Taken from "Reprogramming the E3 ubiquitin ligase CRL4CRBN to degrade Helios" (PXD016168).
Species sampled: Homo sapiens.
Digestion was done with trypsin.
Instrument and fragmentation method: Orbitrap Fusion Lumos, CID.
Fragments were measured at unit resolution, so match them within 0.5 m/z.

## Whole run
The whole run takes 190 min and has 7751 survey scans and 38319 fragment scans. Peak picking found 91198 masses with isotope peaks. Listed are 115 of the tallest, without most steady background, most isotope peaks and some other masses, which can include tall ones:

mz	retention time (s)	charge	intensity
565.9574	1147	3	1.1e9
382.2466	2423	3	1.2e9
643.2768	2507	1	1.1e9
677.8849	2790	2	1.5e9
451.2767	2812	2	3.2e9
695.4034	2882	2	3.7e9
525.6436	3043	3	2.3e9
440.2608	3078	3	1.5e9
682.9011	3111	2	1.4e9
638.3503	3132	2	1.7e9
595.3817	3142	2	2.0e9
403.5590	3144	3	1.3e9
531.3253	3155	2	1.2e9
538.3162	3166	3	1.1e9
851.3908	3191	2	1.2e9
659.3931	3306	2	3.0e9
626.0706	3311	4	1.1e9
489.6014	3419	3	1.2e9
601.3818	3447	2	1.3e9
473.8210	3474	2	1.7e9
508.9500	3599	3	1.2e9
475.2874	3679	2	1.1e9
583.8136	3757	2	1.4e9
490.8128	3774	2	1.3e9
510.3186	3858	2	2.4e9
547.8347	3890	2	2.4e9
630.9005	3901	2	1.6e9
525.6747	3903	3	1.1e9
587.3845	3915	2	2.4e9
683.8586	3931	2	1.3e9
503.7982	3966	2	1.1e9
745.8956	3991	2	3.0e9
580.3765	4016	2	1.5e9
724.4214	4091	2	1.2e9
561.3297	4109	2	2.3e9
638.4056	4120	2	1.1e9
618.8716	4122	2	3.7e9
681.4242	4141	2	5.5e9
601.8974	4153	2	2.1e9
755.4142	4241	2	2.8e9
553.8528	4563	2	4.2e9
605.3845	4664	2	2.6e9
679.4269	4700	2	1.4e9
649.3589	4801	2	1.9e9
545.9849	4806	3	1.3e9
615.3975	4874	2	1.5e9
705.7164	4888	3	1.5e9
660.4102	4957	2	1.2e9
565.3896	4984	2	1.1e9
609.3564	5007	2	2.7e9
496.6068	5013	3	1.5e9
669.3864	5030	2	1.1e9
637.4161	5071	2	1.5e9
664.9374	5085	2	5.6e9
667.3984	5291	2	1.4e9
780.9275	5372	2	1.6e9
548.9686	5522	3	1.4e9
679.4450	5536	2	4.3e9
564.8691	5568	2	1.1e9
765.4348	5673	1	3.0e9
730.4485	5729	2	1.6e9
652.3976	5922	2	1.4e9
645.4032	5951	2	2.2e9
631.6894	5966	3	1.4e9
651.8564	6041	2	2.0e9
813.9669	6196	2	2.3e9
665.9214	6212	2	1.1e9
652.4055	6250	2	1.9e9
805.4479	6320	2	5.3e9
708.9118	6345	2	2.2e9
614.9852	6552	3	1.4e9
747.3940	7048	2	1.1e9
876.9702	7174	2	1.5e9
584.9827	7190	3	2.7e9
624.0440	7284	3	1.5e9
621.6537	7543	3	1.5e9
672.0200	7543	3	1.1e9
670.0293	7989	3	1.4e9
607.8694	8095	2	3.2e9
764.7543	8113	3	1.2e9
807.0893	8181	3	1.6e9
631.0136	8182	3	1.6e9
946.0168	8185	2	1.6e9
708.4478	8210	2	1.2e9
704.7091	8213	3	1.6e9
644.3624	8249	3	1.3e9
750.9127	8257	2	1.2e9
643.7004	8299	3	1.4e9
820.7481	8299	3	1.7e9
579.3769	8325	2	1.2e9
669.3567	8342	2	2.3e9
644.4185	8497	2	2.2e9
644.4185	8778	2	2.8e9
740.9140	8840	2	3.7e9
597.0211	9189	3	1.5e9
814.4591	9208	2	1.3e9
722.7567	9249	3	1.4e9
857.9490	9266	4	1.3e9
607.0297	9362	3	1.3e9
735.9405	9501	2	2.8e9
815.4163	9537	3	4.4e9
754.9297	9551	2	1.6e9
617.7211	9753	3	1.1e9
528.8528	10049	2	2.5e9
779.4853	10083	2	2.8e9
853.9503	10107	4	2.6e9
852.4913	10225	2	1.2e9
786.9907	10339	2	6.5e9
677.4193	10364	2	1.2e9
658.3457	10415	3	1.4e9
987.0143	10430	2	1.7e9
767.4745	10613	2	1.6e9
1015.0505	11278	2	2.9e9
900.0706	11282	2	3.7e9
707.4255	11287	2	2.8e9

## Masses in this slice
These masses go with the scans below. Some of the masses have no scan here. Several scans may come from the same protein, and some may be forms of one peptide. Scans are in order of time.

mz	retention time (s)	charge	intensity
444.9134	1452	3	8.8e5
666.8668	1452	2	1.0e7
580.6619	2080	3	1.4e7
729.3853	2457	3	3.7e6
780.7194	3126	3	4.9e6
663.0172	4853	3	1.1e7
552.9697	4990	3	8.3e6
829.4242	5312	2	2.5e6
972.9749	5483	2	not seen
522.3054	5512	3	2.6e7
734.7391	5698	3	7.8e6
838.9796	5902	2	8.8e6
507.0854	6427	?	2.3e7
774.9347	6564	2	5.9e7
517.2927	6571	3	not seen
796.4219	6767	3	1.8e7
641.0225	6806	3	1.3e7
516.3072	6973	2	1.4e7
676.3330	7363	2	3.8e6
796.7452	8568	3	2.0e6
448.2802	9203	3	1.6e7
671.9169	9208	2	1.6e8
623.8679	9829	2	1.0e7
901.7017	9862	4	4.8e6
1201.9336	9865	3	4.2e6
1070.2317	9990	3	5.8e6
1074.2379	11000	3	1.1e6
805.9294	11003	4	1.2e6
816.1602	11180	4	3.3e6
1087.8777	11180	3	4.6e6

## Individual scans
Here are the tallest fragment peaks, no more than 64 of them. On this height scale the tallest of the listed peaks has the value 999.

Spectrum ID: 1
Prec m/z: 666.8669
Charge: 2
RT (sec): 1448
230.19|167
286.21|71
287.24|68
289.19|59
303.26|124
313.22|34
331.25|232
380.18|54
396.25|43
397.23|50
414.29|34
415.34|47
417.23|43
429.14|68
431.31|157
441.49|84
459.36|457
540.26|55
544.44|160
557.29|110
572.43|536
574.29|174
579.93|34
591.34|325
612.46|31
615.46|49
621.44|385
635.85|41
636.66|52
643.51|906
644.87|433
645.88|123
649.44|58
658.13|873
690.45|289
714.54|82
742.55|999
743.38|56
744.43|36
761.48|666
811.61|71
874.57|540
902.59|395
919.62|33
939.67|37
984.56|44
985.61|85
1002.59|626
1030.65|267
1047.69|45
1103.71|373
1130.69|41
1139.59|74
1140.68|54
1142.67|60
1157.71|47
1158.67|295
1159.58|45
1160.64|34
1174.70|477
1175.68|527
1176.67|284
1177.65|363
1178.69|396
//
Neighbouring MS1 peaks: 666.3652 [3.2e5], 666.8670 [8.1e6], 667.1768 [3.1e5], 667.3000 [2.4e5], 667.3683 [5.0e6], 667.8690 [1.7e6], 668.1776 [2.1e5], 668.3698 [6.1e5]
Candidate: (+229.16)-TQLAVC(+57.02)QQR (99%)
Assignments:
  286.21 y2-NH3
  303.26 y2 or a1
  331.25 b1
  414.29 y3-NH3
  431.31 y3
  441.49 b2-H2O
  459.36 b2
  544.44 a3
  572.43 b3
  574.29 y4-NH3
  591.34 y4
  615.46 a4
  643.51 b4
  658.13 precursor-H2O^2+
  690.45 y5
  714.54 a5
  742.55 b5
  743.38 b5 iso1
  761.48 y6
  874.57 y7
  902.59 b6
  984.56 y8-H2O
  985.61 y8-NH3
  1002.59 y8
  1030.65 b7
  1130.69 a8
  1158.67 b8
  1159.58 b8 iso1

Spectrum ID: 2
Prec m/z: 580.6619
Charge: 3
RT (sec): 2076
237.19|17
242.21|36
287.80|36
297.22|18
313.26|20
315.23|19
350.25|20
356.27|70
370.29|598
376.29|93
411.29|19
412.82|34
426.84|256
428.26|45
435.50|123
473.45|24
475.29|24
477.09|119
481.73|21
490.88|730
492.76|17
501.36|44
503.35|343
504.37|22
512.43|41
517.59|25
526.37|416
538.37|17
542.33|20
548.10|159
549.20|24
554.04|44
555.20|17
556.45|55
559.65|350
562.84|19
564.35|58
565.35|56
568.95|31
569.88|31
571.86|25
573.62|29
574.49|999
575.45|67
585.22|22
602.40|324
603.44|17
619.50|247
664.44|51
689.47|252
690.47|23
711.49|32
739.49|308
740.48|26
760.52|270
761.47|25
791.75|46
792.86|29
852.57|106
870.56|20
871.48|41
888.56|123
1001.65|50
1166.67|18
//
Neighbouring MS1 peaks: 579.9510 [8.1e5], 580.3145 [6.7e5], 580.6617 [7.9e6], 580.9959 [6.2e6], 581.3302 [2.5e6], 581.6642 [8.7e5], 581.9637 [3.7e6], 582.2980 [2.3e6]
Candidate: (+229.16)-GSEVHLQADPTK(+229.16) (99%)
Assignments:
  287.80 y3^2+
  356.27 b2-H2O
  370.29 b5^2+
  376.29 y1
  426.84 b6^2+
  475.29 a3
  490.88 b7^2+
  501.36 y7^2+
  503.35 b3
  504.37 b3 iso1
  526.37 b8^2+
  556.45 y3-H2O
  574.49 y3
  575.45 y3 iso1
  602.40 b4
  603.44 b4 iso1
  619.50 y9^2+
  689.47 y4
  690.47 y4 iso1
  711.49 a5
  739.49 b5
  740.48 b5 iso1
  760.52 y5
  761.47 y5 iso1
  852.57 b6
  870.56 y6-H2O
  888.56 y6
  1001.65 y7
  1166.67 b9

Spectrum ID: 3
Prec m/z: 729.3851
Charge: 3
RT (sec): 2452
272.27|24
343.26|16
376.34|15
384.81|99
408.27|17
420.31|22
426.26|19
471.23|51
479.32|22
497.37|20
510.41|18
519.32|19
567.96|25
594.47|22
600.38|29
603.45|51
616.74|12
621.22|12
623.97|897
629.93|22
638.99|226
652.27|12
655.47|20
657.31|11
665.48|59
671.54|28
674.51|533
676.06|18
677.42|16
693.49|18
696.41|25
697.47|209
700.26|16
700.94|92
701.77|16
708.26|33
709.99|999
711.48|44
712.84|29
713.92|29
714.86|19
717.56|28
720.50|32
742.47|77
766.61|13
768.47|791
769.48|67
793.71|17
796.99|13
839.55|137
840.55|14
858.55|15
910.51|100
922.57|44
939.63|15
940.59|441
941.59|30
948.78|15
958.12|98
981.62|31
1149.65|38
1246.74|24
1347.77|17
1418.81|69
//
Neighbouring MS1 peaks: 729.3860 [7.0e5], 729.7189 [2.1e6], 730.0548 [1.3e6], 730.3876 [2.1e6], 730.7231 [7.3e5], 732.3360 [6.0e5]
Candidate: (+229.16)-GPSPSSPTPPAAAAPAEQAPR (99%)
Assignments:
  272.27 y2
  384.81 y7^2+
  567.96 b10^2+
  594.47 b11-H2O^2+
  600.38 y5
  603.45 b11^2+
  623.97 y13^2+
  629.93 b12-H2O^2+
  638.99 b12^2+
  655.47 b5
  671.54 y6
  674.51 y14^2+ or b13^2+
  700.94 b14-H2O^2+
  709.99 b14^2+
  713.92 y15-H2O^2+
  742.47 b6
  768.47 y7
  769.48 y7 iso1
  839.55 y8 or b7
  910.51 y9
  940.59 b8
  958.12 b19^2+
  981.62 y10
  1149.65 y12
  1246.74 y13
  1418.81 b14

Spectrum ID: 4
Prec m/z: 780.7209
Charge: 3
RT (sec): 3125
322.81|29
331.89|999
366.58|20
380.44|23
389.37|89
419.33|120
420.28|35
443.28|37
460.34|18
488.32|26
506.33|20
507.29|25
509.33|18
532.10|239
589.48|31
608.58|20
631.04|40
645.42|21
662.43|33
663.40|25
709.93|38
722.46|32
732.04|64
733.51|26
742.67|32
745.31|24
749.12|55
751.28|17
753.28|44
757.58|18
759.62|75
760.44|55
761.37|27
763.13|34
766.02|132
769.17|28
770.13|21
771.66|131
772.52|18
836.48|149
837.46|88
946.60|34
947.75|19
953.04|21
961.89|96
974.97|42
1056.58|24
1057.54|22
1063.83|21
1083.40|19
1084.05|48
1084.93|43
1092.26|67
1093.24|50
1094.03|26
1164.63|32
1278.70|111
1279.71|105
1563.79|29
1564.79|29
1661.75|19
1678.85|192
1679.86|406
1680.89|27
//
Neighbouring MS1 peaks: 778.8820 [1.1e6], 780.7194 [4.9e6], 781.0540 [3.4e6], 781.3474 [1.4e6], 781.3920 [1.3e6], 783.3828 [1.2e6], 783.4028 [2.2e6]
Candidate: (+229.16)-YNTGGNPTEDVSVN(+0.98)SRPFR (98%)
Assignments:
  331.89 y5^2+
  389.37 y6^2+
  419.33 y3
  420.28 y3 iso1
  507.29 b2
  532.10 y9^2+
  589.48 y10^2+
  608.58 b3
  631.04 b10-H2O^2+
  662.43 y5
  722.46 b5
  753.28 y13^2+
  836.48 b6
  837.46 b6 iso1
  946.60 y8-NH3
  947.75 y8-NH3 iso1
  961.89 b16^2+
  1278.70 b10
  1279.71 b10 iso1
  1563.79 b13
  1564.79 b13 iso1
  1678.85 b14

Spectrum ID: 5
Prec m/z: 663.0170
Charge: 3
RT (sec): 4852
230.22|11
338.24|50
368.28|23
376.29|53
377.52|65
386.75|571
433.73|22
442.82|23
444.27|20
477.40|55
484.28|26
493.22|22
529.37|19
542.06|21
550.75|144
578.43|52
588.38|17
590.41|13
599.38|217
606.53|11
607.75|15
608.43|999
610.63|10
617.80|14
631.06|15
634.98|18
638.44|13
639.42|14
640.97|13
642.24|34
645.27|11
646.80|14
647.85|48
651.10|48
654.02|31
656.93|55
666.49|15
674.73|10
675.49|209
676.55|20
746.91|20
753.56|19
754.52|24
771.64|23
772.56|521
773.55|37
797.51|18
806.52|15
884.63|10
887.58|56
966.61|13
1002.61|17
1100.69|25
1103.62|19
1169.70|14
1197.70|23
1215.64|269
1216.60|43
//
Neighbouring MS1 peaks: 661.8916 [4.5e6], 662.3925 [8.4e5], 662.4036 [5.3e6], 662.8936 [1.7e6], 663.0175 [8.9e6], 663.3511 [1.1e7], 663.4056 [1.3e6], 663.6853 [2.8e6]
Candidate: (+229.16)-WLHSMTDDPPTTK(+229.16) (99%)
Assignments:
  338.24 y4^2+
  376.29 y1
  377.52 b4^2+
  386.75 y5^2+
  442.82 b5^2+
  477.40 y2
  484.28 b6-H2O^2+
  550.75 b7^2+
  578.43 y3
  599.38 b8-H2O^2+
  608.43 b8^2+
  647.85 b9-H2O^2+
  656.93 b9^2+
  675.49 y4
  676.55 y4 iso1
  754.52 y5-H2O
  772.56 y5
  773.55 y5 iso1
  887.58 y6
  1002.61 y7
  1100.69 b7
  1103.62 y8
  1197.70 b8-H2O
  1215.64 b8
  1216.60 b8 iso1

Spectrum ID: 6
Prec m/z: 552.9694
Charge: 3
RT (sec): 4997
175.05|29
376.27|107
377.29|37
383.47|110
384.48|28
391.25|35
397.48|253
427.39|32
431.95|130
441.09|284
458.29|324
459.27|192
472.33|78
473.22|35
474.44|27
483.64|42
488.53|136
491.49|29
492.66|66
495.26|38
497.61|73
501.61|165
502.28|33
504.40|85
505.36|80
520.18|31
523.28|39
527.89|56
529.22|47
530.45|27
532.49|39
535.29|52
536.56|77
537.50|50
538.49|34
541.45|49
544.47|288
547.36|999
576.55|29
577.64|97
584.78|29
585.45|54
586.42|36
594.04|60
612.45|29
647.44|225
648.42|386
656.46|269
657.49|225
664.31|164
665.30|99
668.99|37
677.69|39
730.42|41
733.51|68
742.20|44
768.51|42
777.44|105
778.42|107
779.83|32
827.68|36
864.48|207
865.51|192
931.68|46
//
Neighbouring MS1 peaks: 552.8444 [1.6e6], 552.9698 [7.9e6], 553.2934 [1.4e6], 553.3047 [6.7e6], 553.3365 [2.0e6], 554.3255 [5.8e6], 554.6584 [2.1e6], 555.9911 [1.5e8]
Candidate: (+229.16)-IEIAHSLC(+57.02)LSER (99%)
Assignments:
  391.25 y3
  397.48 b5^2+
  431.95 b6-H2O^2+
  441.09 b6^2+
  472.33 b2
  488.53 b7-H2O^2+
  501.61 y8^2+
  504.40 y4
  547.36 precursor-H2O^3+
  577.64 b8^2+
  585.45 b3
  656.46 b4
  664.31 y5
  777.44 y6
  864.48 y7

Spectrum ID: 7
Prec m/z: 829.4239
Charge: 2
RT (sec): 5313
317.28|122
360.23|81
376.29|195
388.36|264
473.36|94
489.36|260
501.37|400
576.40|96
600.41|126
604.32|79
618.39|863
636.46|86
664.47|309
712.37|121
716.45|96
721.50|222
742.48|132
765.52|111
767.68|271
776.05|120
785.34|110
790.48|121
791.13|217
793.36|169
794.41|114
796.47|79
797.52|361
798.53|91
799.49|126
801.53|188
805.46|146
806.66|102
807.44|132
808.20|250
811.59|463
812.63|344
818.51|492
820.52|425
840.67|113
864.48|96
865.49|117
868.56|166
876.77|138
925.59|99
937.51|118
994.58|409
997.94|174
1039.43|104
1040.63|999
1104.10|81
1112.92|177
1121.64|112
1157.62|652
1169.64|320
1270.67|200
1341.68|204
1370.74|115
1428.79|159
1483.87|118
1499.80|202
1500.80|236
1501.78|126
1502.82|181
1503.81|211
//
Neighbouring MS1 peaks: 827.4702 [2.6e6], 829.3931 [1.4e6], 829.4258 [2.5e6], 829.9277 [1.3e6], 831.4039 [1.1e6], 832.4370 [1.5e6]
Candidate: (+229.16)-SAIYGFGDQ(+0.98)SNLR (99%)
Assignments:
  317.28 b1
  360.23 a2
  388.36 b2
  473.36 a3
  489.36 y4
  501.37 b3
  600.41 y5-H2O
  618.39 y5
  636.46 a4
  664.47 b4
  721.50 b5
  790.48 y7
  820.52 precursor-H2O^2+
  868.56 b6
  925.59 b7
  937.51 y8
  994.58 y9
  1040.63 b8
  1157.62 y10
  1169.64 b9
  1270.67 y11
  1341.68 y12
  1370.74 b11
  1483.87 b12

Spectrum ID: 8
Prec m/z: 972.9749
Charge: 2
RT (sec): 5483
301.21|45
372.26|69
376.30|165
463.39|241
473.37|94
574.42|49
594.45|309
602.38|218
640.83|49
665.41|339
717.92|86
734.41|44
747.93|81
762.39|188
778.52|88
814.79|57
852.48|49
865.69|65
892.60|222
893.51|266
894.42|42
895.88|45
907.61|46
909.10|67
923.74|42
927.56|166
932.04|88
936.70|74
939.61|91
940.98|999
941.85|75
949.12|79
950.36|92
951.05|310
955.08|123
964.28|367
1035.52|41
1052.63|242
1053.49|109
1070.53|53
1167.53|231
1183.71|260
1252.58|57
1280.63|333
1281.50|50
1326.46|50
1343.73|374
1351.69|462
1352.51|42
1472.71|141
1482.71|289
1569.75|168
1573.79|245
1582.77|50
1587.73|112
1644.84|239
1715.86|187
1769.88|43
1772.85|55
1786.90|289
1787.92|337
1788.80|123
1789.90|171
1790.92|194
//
Candidate: (+229.16)-AATEC(+57.02)MC(+57.02)NLAMSK(+229.16) (99%)
Assignments:
  301.21 b1
  372.26 b2
  376.30 y1
  463.39 y2
  473.37 b3
  574.42 a4
  594.45 y3
  602.38 b4
  665.41 y4
  734.41 a5
  762.39 b5
  778.52 y5
  892.60 y6
  893.51 b6
  894.42 b6 iso1
  964.28 precursor-H2O^2+
  1052.63 y7
  1167.53 b8
  1183.71 y8
  1252.58 a9
  1280.63 b9
  1281.50 b9 iso1
  1343.73 y9
  1351.69 b10
  1352.51 b10 iso1
  1472.71 y10
  1482.71 b11
  1569.75 b12
  1573.79 y11
  1644.84 y12

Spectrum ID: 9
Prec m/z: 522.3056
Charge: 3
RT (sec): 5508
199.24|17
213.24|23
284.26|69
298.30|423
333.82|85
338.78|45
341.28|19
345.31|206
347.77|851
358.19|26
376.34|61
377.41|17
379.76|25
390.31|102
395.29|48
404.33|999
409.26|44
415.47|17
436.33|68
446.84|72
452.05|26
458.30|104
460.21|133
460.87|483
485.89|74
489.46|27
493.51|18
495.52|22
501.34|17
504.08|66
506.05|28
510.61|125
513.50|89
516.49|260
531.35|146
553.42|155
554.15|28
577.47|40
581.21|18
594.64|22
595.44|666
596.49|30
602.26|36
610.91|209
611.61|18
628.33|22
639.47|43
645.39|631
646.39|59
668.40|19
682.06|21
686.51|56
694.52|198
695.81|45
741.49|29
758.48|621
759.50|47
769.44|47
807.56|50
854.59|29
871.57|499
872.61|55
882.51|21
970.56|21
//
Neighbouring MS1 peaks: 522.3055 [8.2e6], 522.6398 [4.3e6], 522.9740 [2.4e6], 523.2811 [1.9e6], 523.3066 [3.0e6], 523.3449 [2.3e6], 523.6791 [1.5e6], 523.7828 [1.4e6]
Candidate: (+229.16)-IDHVLLNADGIR (99%)
Assignments:
  298.30 b3^2+
  345.31 y3
  347.77 b4^2+
  379.76 y7^2+
  404.33 b5^2+
  436.33 y8^2+
  458.30 b2
  460.21 y4
  460.87 b6^2+
  485.89 y9^2+
  516.49 precursor-H2O^3+
  531.35 y5
  553.42 b8^2+
  577.47 b3-H2O
  595.44 b3
  596.49 b3 iso1
  610.91 b9^2+
  628.33 y6-NH3
  639.47 b10^2+
  645.39 y6
  646.39 y6 iso1
  694.52 b4
  741.49 y7-NH3
  758.48 y7
  759.50 y7 iso1
  807.56 b5
  871.57 y8
  872.61 y8 iso1
  970.56 y9

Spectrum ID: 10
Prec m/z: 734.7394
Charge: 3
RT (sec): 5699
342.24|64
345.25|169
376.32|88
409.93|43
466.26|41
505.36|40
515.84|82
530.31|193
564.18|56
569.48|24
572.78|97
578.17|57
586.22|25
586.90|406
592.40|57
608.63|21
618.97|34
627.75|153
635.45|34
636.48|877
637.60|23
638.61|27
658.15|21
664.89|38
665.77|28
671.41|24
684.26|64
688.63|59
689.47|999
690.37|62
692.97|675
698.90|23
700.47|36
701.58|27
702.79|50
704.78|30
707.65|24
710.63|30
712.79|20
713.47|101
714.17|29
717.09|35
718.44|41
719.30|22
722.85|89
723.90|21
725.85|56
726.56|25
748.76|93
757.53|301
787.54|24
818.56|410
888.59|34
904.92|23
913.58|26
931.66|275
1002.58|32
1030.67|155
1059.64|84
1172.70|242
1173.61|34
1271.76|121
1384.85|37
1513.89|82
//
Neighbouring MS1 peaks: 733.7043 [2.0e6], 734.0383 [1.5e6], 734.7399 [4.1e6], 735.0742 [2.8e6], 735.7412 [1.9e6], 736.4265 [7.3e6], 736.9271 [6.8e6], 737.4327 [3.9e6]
Candidate: (+229.16)-ELNNSTNGIVIEPSEK(+229.16) (99%)
Assignments:
  345.25 y4^2+
  376.32 y1
  409.93 y5^2+
  505.36 y2
  515.84 y7^2+
  530.31 b8^2+
  569.48 b3-NH3
  572.78 y8^2+
  586.90 b9^2+
  592.40 y3
  627.75 b10-H2O^2+
  636.48 b10^2+
  658.15 y10^2+
  671.41 y4-H2O
  689.47 y4
  690.37 y4 iso1
  692.97 b11^2+
  700.47 b4
  748.76 b12-H2O^2+
  757.53 b12^2+
  787.54 b5
  818.56 y5
  888.59 b6
  931.66 y6
  1002.58 b7
  1030.67 y7
  1059.64 b8
  1172.70 b9
  1173.61 b9 iso1
  1271.76 b10
  1384.85 b11
  1513.89 b12

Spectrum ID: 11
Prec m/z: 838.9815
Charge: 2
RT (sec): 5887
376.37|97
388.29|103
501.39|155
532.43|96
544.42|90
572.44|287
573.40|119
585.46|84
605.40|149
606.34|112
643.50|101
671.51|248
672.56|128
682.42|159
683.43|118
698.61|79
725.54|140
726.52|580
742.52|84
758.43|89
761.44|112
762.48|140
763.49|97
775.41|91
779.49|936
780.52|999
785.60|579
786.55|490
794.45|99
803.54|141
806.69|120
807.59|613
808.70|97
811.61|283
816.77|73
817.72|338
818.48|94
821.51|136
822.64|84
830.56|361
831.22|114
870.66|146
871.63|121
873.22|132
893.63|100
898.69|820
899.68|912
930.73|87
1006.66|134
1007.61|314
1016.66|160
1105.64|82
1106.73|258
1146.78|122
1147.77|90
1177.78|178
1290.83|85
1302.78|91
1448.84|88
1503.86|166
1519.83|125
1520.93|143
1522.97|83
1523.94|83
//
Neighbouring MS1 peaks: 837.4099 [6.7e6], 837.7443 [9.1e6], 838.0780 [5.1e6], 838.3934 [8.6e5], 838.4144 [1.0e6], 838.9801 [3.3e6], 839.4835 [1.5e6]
Candidate: (+229.16)-GTLAVNIPPPPTDR (99%)
Assignments:
  388.29 b2
  501.39 b3
  544.42 a4
  572.44 b4
  573.40 b4 iso1
  585.46 y5
  643.50 a5
  671.51 b5
  672.56 b5 iso1
  682.42 y6
  761.44 y7-H2O
  762.48 y7-NH3
  779.49 y7
  785.60 b6
  870.66 a7
  898.69 b7
  1006.66 y9
  1105.64 y10

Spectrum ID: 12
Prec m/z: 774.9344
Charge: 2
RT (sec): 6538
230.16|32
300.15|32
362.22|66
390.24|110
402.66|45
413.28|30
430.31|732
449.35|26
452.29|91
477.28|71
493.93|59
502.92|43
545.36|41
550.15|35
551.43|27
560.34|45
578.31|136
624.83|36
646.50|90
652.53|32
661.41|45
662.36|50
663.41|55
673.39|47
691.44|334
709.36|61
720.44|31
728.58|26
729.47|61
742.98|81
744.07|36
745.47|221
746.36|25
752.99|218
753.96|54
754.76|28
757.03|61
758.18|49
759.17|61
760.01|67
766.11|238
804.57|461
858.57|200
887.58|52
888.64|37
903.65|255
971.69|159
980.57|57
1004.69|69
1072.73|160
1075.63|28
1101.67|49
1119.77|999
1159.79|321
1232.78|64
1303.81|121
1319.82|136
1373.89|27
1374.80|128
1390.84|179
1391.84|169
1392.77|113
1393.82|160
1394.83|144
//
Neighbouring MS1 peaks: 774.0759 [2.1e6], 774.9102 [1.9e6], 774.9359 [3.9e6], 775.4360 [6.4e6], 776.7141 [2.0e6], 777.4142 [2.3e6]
Candidate: (+229.16)-C(+57.02)STLIVTDLAAR (99%)
Assignments:
  300.15 y3-NH3
  362.22 a1
  390.24 b1
  413.28 y4-NH3
  430.31 y4
  449.35 a2
  477.28 b2
  545.36 y5
  560.34 b3-H2O
  578.31 b3
  646.50 y6
  663.41 a4
  673.39 b4-H2O
  691.44 b4
  728.58 y7-NH3
  745.47 y7
  746.36 y7 iso1
  766.11 precursor-H2O^2+
  804.57 b5
  858.57 y8
  903.65 b6
  971.69 y9
  1004.69 b7
  1072.73 y10
  1101.67 b8-H2O
  1119.77 b8
  1159.79 y11
  1232.78 b9
  1303.81 b10
  1374.80 b11

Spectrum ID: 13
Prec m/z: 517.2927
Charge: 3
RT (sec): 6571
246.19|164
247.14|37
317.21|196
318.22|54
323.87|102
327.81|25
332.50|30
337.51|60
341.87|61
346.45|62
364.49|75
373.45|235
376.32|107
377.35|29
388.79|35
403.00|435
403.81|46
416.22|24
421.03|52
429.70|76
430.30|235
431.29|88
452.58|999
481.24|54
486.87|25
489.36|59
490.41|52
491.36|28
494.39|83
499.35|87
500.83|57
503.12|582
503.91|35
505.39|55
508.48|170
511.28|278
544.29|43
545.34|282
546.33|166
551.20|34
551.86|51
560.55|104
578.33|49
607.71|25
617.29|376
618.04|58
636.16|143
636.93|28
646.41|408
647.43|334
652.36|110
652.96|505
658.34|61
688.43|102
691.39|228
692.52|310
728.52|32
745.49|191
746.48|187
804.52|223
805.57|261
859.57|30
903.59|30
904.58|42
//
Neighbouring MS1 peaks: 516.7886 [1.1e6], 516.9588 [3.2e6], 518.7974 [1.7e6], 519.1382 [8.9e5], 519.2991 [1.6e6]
Candidate: (+229.16)-C(+57.02)STLIVTDLAAR as its M+1 isotope (99%)
Assignments:
  246.19 y2
  317.21 y3
  323.87 y6^2+
  373.45 y7^2+
  403.00 b5^2+
  430.30 y4
  431.29 y4 iso1
  452.58 b6^2+
  503.12 b7^2+
  511.28 precursor-H2O^3+
  545.34 y5
  560.55 b8^2+
  578.33 b3
  617.29 b9^2+
  646.41 y6
  652.36 b10^2+
  691.39 b4
  745.49 y7
  804.52 b5
  903.59 b6

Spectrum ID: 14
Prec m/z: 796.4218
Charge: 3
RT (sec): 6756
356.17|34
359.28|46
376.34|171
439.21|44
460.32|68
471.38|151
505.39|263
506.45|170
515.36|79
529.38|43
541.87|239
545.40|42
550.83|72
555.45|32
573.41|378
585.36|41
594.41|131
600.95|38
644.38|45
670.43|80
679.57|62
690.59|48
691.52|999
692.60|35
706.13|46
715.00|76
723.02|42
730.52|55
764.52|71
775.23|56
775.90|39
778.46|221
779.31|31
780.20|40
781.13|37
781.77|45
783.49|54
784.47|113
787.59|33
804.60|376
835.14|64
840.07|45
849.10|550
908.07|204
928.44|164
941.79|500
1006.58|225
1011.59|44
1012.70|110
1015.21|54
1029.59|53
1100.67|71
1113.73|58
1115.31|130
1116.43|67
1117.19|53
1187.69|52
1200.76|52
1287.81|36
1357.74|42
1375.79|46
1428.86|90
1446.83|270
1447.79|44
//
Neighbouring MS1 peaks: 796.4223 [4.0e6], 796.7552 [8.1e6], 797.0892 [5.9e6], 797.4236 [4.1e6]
Candidate: (+229.16)-ETIPEETASSTAHLWEK(+229.16) (99%)
Assignments:
  359.28 b1
  376.34 y1
  460.32 b2
  471.38 y5^2+
  505.39 y2
  541.87 b8-H2O^2+
  545.40 a3
  555.45 b3-H2O
  573.41 b3
  585.36 b9-H2O^2+
  594.41 b9^2+
  600.95 y8^2+
  644.38 y9^2+
  670.43 b4
  691.52 y3
  692.60 y3 iso1
  715.00 b12-H2O^2+
  730.52 y11^2+
  783.49 b13-H2O^2+
  787.59 y4-NH3
  804.60 y4
  840.07 b14-H2O^2+
  849.10 b14^2+
  908.07 y14^2+
  928.44 b6
  941.79 y5
  1011.59 b7-H2O
  1012.70 y6
  1015.21 y16^2+
  1029.59 b7
  1100.67 b8
  1113.73 y7
  1187.69 b9
  1200.76 y8
  1287.81 y9
  1357.74 b11-H2O
  1375.79 b11
  1428.86 b12-H2O
  1446.83 b12
  1447.79 b12 iso1

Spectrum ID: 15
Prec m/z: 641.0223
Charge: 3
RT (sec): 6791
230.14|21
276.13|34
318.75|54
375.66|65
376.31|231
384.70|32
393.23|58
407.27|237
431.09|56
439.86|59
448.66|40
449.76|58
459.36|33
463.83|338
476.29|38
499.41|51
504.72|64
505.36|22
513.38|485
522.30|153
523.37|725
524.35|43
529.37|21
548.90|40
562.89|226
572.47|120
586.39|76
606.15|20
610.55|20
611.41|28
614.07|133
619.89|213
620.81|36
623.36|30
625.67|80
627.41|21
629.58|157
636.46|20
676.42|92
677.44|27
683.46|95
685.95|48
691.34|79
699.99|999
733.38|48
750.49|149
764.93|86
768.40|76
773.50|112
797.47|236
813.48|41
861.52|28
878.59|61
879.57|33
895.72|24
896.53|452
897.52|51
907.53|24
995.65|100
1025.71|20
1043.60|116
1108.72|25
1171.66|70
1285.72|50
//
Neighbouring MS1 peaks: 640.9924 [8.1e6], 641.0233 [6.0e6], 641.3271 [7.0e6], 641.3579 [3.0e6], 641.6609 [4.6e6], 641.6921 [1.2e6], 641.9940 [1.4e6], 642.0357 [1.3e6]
Candidate: (+229.16)-GQNFHLVVNC(+57.02)FK(+229.16) (99%)
Assignments:
  376.31 y1
  407.27 b5^2+
  463.83 b6^2+
  505.36 y2-H2O
  513.38 b7^2+
  523.37 y2
  524.35 y2 iso1
  529.37 b3
  562.89 b8^2+
  619.89 b9^2+
  623.36 y8^2+
  676.42 b4
  677.44 b4 iso1
  683.46 y3
  699.99 b10^2+
  773.50 b11^2+
  797.47 y4
  813.48 b5
  878.59 y5-H2O
  896.53 y5
  897.52 y5 iso1
  995.65 y6
  1025.71 b7
  1108.72 y7

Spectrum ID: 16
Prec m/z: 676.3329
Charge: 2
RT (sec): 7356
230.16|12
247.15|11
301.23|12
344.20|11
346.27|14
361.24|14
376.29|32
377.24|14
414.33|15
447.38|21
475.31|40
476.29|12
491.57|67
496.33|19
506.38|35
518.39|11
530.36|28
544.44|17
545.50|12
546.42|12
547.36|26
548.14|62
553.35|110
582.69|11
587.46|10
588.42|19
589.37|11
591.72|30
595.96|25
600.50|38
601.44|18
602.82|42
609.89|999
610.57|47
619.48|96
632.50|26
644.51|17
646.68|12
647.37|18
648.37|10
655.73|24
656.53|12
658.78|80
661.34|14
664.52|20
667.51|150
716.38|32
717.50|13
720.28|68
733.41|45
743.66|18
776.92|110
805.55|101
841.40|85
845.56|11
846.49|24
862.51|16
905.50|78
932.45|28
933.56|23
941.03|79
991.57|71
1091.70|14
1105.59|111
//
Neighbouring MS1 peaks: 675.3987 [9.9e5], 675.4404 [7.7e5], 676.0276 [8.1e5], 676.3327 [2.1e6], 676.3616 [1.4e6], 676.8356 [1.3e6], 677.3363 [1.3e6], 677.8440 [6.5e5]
Candidate: (+229.16)-FEIGEGENLD (99%)
Assignments:
  506.38 b2
  530.36 y5-NH3
  547.36 y5
  619.48 b3
  667.51 precursor-H2O^2+
  716.38 y7-NH3
  717.50 y7-NH3 iso1
  733.41 y7
  805.55 b5
  846.49 y8
  991.57 b7
  1105.59 b8

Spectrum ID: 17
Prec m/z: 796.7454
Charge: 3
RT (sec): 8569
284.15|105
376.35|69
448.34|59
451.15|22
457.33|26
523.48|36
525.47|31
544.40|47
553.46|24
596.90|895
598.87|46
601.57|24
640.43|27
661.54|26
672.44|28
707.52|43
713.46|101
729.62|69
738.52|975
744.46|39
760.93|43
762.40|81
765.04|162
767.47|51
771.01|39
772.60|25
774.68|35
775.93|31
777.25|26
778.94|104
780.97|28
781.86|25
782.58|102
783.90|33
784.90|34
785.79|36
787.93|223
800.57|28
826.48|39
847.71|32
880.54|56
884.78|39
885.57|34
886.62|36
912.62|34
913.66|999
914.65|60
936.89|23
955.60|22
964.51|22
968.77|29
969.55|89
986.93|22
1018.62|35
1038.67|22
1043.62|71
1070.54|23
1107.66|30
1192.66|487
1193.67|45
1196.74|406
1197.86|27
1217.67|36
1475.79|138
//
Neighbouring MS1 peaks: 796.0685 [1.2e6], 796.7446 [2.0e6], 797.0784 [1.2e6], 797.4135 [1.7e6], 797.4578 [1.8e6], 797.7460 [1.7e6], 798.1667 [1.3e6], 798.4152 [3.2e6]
Candidate: (+229.16)-LPLC(+57.02)SLPGEPGN(-17.03)GPDQQLQR (70%)
Assignments:
  525.47 a3
  544.40 y4
  553.46 b3
  596.90 y11^2+
  661.54 y12^2+
  672.44 y5
  713.46 b4
  738.52 y14^2+
  782.58 b5-H2O
  800.57 b5
  913.66 b6
  914.65 b6 iso1
  1038.67 y9
  1043.62 b18^2+
  1107.66 b19^2+
  1192.66 y11
  1193.67 y11 iso1
  1196.74 b9
  1197.86 b9 iso1
  1475.79 y14

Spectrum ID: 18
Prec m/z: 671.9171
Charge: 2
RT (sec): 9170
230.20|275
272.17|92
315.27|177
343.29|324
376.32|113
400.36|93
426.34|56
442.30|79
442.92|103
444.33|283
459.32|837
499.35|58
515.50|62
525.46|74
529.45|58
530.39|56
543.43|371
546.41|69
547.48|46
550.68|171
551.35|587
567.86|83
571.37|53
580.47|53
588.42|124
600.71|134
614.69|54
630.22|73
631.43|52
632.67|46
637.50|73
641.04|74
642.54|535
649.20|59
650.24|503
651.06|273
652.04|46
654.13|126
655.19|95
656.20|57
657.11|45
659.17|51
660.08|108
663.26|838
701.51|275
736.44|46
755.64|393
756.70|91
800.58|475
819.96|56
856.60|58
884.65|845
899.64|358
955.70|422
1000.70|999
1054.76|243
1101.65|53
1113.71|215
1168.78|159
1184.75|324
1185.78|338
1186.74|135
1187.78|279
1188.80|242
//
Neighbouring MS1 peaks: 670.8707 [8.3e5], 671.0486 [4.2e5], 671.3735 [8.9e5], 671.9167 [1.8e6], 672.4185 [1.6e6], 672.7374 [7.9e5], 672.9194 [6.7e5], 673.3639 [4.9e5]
Candidate: (+229.16)-LTVVLEAVNR (99%)
Assignments:
  272.17 y2-NH3
  315.27 a1
  343.29 b1
  426.34 b2-H2O
  442.30 y4-NH3
  444.33 b2
  459.32 y4
  515.50 a3
  525.46 b3-H2O
  543.43 b3
  571.37 y5-NH3
  588.42 y5
  642.54 b4
  663.26 precursor-H2O^2+
  701.51 y6
  755.64 b5
  756.70 b5 iso1
  800.58 y7
  856.60 a6
  884.65 b6
  899.64 y8
  955.70 b7
  1000.70 y9
  1054.76 b8
  1168.78 b9

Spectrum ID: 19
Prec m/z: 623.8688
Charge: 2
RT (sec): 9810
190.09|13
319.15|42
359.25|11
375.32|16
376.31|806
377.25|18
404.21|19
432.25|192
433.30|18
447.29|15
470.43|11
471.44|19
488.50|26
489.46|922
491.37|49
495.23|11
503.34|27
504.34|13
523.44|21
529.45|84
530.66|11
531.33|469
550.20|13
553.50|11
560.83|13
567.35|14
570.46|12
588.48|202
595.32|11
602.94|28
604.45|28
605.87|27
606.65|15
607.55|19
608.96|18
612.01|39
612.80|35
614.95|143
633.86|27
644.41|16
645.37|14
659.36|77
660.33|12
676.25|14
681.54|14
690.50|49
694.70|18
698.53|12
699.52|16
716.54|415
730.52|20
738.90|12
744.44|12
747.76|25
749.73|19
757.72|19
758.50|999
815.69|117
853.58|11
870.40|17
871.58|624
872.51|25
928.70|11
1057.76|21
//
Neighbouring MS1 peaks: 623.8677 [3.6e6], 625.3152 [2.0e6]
Candidate: (+42.01)-M(+15.99)ELVQVLK(+229.16) (99%)
Assignments:
  319.15 b2
  376.31 y1
  377.25 y1 iso1
  432.25 b3
  433.30 b3 iso1
  489.46 y2
  503.34 a4
  529.45 y7^2+
  531.33 b4
  588.48 y3
  614.95 precursor-H2O^2+
  659.36 b5
  660.33 b5 iso1
  716.54 y4
  730.52 a6
  758.50 b6
  815.69 y5
  871.58 b7
  872.51 b7 iso1
  1057.76 y7

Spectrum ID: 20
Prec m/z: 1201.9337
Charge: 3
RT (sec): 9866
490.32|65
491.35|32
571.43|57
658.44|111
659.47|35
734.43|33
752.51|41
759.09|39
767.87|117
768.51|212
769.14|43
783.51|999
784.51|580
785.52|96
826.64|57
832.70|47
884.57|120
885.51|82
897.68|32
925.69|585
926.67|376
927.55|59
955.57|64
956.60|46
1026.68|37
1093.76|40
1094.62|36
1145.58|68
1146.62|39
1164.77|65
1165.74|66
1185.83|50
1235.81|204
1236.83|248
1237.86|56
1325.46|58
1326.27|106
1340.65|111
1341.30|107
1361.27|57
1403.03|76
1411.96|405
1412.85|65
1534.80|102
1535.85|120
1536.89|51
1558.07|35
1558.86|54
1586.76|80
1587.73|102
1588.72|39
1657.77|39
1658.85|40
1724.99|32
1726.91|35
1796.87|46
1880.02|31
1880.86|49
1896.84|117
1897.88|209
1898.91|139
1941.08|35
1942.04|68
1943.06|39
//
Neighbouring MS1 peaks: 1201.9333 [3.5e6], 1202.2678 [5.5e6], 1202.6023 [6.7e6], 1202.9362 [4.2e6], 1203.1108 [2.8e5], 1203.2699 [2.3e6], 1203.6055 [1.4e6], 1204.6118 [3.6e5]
Candidate: (+229.16)-EVLSPAVPAAAPSSSMSEEPGPEQAATPPVWER (90%)
Assignments:
  490.32 y3
  571.43 b3
  658.44 b4
  659.47 b4 iso1
  767.87 y14^2+
  783.51 y6
  784.51 y6 iso1
  826.64 b6
  832.70 y15^2+
  884.57 y7
  885.51 y7 iso1
  925.69 b7
  926.67 b7 iso1
  955.57 y8
  956.60 y8 iso1
  1093.76 b9
  1164.77 b10
  1235.81 b11
  1325.46 b25^2+
  1534.80 y14
  1535.85 y14 iso1
  1558.07 b30^2+
  1724.99 b16
  1880.02 y17
  1941.08 b18

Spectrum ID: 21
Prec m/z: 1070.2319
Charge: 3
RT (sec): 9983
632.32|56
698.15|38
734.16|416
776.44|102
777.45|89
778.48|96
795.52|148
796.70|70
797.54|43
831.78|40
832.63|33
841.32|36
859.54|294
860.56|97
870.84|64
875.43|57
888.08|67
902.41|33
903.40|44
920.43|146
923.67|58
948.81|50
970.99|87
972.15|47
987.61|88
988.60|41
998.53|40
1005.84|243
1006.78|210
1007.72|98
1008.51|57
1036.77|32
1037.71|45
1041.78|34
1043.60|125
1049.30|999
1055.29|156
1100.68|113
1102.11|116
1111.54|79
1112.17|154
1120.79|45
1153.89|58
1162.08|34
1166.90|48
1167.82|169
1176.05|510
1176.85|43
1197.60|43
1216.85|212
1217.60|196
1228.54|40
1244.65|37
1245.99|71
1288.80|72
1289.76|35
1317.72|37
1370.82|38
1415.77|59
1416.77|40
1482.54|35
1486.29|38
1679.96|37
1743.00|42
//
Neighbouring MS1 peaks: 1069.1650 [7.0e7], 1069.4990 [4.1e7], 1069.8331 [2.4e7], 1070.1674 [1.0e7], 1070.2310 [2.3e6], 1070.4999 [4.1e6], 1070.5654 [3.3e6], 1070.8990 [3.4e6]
Candidate: (+229.16)-DVNLRPEQLGDIC(+57.02)VGNVLQPGAGAIM(+15.99)AR (90%)
Assignments:
  734.16 b11^2+
  859.54 y9
  860.56 y9 iso1
  920.43 b14^2+ or y18-H2O^2+
  948.81 b15^2+
  987.61 y10
  988.60 y10 iso1
  1005.84 b16^2+ or y20-H2O^2+
  1055.29 b17^2+
  1100.68 y11
  1176.05 b19^2+
  1370.82 y14
  1482.54 b26^2+
  1743.00 y17

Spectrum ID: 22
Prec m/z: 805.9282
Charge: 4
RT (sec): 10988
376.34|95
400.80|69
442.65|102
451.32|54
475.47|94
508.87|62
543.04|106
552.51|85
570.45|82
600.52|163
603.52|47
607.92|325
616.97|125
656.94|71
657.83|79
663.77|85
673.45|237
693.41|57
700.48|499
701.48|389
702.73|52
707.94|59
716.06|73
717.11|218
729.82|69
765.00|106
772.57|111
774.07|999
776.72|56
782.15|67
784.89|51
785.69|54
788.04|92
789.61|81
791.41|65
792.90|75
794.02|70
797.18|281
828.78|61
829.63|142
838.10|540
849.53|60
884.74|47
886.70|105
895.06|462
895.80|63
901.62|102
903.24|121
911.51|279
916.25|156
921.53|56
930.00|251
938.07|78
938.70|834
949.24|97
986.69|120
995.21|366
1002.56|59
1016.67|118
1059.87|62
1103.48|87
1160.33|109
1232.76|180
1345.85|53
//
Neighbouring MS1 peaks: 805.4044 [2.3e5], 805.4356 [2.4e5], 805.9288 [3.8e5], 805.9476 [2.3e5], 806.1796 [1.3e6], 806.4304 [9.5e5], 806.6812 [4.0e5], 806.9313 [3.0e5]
Candidate: (+229.16)-VQLMVTDSELSNQFSIDTVGSHGAVK(+229.16) (99%)
Assignments:
  376.34 y1
  475.47 y2
  543.04 y9^2+
  552.51 b3-H2O or b8^2+
  570.45 b3
  600.52 y10^2+
  603.52 y4
  616.97 b9^2+
  656.94 y11^2+
  673.45 a4 or b10^2+
  700.48 y12^2+
  717.11 b11^2+
  772.57 a5
  774.07 y13^2+
  838.10 y14^2+ or b13^2+
  895.06 y15^2+
  901.62 b6
  911.51 b14^2+
  938.70 y16^2+
  995.21 y17^2+
  1002.56 b16-H2O^2+
  1016.67 b7
  1059.87 y18^2+
  1103.48 y19^2+ or b8
  1232.76 b9
  1345.85 b10

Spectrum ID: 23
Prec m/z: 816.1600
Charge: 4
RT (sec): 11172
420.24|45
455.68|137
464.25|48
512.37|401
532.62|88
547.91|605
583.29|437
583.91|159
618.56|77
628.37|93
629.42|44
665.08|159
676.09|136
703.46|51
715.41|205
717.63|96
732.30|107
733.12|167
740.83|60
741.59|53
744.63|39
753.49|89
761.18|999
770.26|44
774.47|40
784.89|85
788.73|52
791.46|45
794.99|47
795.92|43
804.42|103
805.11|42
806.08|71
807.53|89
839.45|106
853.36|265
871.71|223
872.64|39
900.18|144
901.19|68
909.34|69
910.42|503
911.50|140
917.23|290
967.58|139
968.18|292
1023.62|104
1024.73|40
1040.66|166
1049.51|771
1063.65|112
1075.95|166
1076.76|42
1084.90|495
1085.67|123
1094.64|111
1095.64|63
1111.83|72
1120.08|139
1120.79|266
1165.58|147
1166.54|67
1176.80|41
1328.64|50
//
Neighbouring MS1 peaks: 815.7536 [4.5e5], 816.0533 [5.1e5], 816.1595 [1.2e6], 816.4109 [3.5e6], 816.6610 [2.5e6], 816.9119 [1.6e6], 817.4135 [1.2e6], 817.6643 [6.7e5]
Candidate: (+229.16)-C(+57.02)GDYGGALAAYTQALGLDATPQDQAVLHR (99%)
Assignments:
  512.37 b8^2+
  532.62 y9^2+
  547.91 b9^2+
  583.29 b10^2+ or y10^2+
  618.56 y11^2+
  676.09 y12^2+
  732.30 y13^2+
  761.18 y14^2+
  784.89 y22^3+
  806.08 b14-H2O^2+
  839.45 b6
  853.36 y16^2+
  871.71 b15^2+
  900.18 b16^2+
  910.42 b7
  911.50 b7 iso1
  917.23 y17^2+
  967.58 y18^2+
  1023.62 b8
  1024.73 b8 iso1
  1049.51 b19^2+ or y19^2+
  1063.65 y9
  1084.90 y20^2+
  1094.64 b9
  1095.64 b9 iso1
  1120.08 y21^2+
  1165.58 b10
  1166.54 b10 iso1
  1176.80 y22^2+
  1328.64 b11

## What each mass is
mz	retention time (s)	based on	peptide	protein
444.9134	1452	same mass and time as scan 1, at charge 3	(+229.16)-TQLAVC(+57.02)QQR	FKBP4
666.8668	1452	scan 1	(+229.16)-TQLAVC(+57.02)QQR	FKBP4
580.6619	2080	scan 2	(+229.16)-GSEVHLQADPTK(+229.16)	SLU7
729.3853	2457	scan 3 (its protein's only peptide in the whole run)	(+229.16)-GPSPSSPTPPAAAAPAEQAPR	GLCCI1 (rests on one peptide)
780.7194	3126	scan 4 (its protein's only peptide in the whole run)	(+229.16)-YNTGGNPTEDVSVN(+0.98)SRPFR	FYB1 (rests on one peptide)
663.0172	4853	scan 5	(+229.16)-WLHSMTDDPPTTK(+229.16)	NDUFA12
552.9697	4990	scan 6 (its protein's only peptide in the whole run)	(+229.16)-IEIAHSLC(+57.02)LSER	HOXC4 (rests on one peptide)
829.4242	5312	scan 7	(+229.16)-SAIYGFGDQ(+0.98)SNLR	SCCPDH
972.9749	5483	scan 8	(+229.16)-AATEC(+57.02)MC(+57.02)NLAMSK(+229.16)	UNC45A
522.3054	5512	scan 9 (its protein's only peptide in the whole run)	(+229.16)-IDHVLLNADGIR	ZFYVE26 (rests on one peptide)
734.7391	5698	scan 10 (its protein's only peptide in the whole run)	(+229.16)-ELNNSTNGIVIEPSEK(+229.16)	KCTD2 (rests on one peptide)
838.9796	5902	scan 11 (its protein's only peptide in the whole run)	(+229.16)-GTLAVNIPPPPTDR	TEX2 (rests on one peptide)
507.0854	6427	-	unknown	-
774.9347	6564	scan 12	(+229.16)-C(+57.02)STLIVTDLAAR	DDX54
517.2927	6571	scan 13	(+229.16)-C(+57.02)STLIVTDLAAR as its M+1 isotope	DDX54
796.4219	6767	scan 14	(+229.16)-ETIPEETASSTAHLWEK(+229.16)	VPS13A
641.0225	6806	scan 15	(+229.16)-GQNFHLVVNC(+57.02)FK(+229.16)	UTP20
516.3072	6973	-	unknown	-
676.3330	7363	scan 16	(+229.16)-FEIGEGENLD	FKBP4
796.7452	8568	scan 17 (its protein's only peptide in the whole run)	(+229.16)-LPLC(+57.02)SLPGEPGN(-17.03)GPDQQLQR (uncertain)	ATXN7L3B, if the peptide is right (rests on one peptide)
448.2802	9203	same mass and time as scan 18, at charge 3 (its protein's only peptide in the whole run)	(+229.16)-LTVVLEAVNR	PARVG (rests on one peptide)
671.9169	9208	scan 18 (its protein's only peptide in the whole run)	(+229.16)-LTVVLEAVNR	PARVG (rests on one peptide)
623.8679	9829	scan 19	(+42.01)-M(+15.99)ELVQVLK(+229.16)	NDUFA12
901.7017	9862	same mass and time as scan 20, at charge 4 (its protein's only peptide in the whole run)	(+229.16)-EVLSPAVPAAAPSSSMSEEPGPEQAATPPVWER	ZNF414 (rests on one peptide)
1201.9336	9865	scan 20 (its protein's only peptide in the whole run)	(+229.16)-EVLSPAVPAAAPSSSMSEEPGPEQAATPPVWER	ZNF414 (rests on one peptide)
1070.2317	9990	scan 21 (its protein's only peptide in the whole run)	(+229.16)-DVNLRPEQLGDIC(+57.02)VGNVLQPGAGAIM(+15.99)AR	ACAA1 (rests on one peptide)
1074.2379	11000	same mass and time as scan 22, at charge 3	(+229.16)-VQLMVTDSELSNQFSIDTVGSHGAVK(+229.16)	VPS13A
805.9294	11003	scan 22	(+229.16)-VQLMVTDSELSNQFSIDTVGSHGAVK(+229.16)	VPS13A
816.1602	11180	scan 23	(+229.16)-C(+57.02)GDYGGALAAYTQALGLDATPQDQAVLHR	UNC45A
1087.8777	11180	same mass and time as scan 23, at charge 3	(+229.16)-C(+57.02)GDYGGALAAYTQALGLDATPQDQAVLHR	UNC45A

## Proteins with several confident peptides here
- Scans 1 and 16: 2 peptides of Peptidyl-prolyl cis-trans isomerase FKBP4 (FKBP4, Q02790). These scans cover residues 190-199 and 391-399 of its 459 residues.
- Scans 5 and 19: 2 peptides of NADH dehydrogenase [ubiquinone] 1 alpha subcomplex subunit 12 (NDUFA12, Q9UI09). These scans cover residues 1-8 and 89-101 of its 145 residues.
- Scans 8 and 23: 2 peptides of Protein unc-45 homolog A (UNC45A, Q9H3U1). These scans cover residues 34-62 and 794-806 of its 944 residues.
- Scans 14 and 22: 2 peptides of Intermembrane lipid transfer protein VPS13A (VPS13A, Q96RL7). These scans cover residues 1673-1689 and 2259-2284 of its 3174 residues.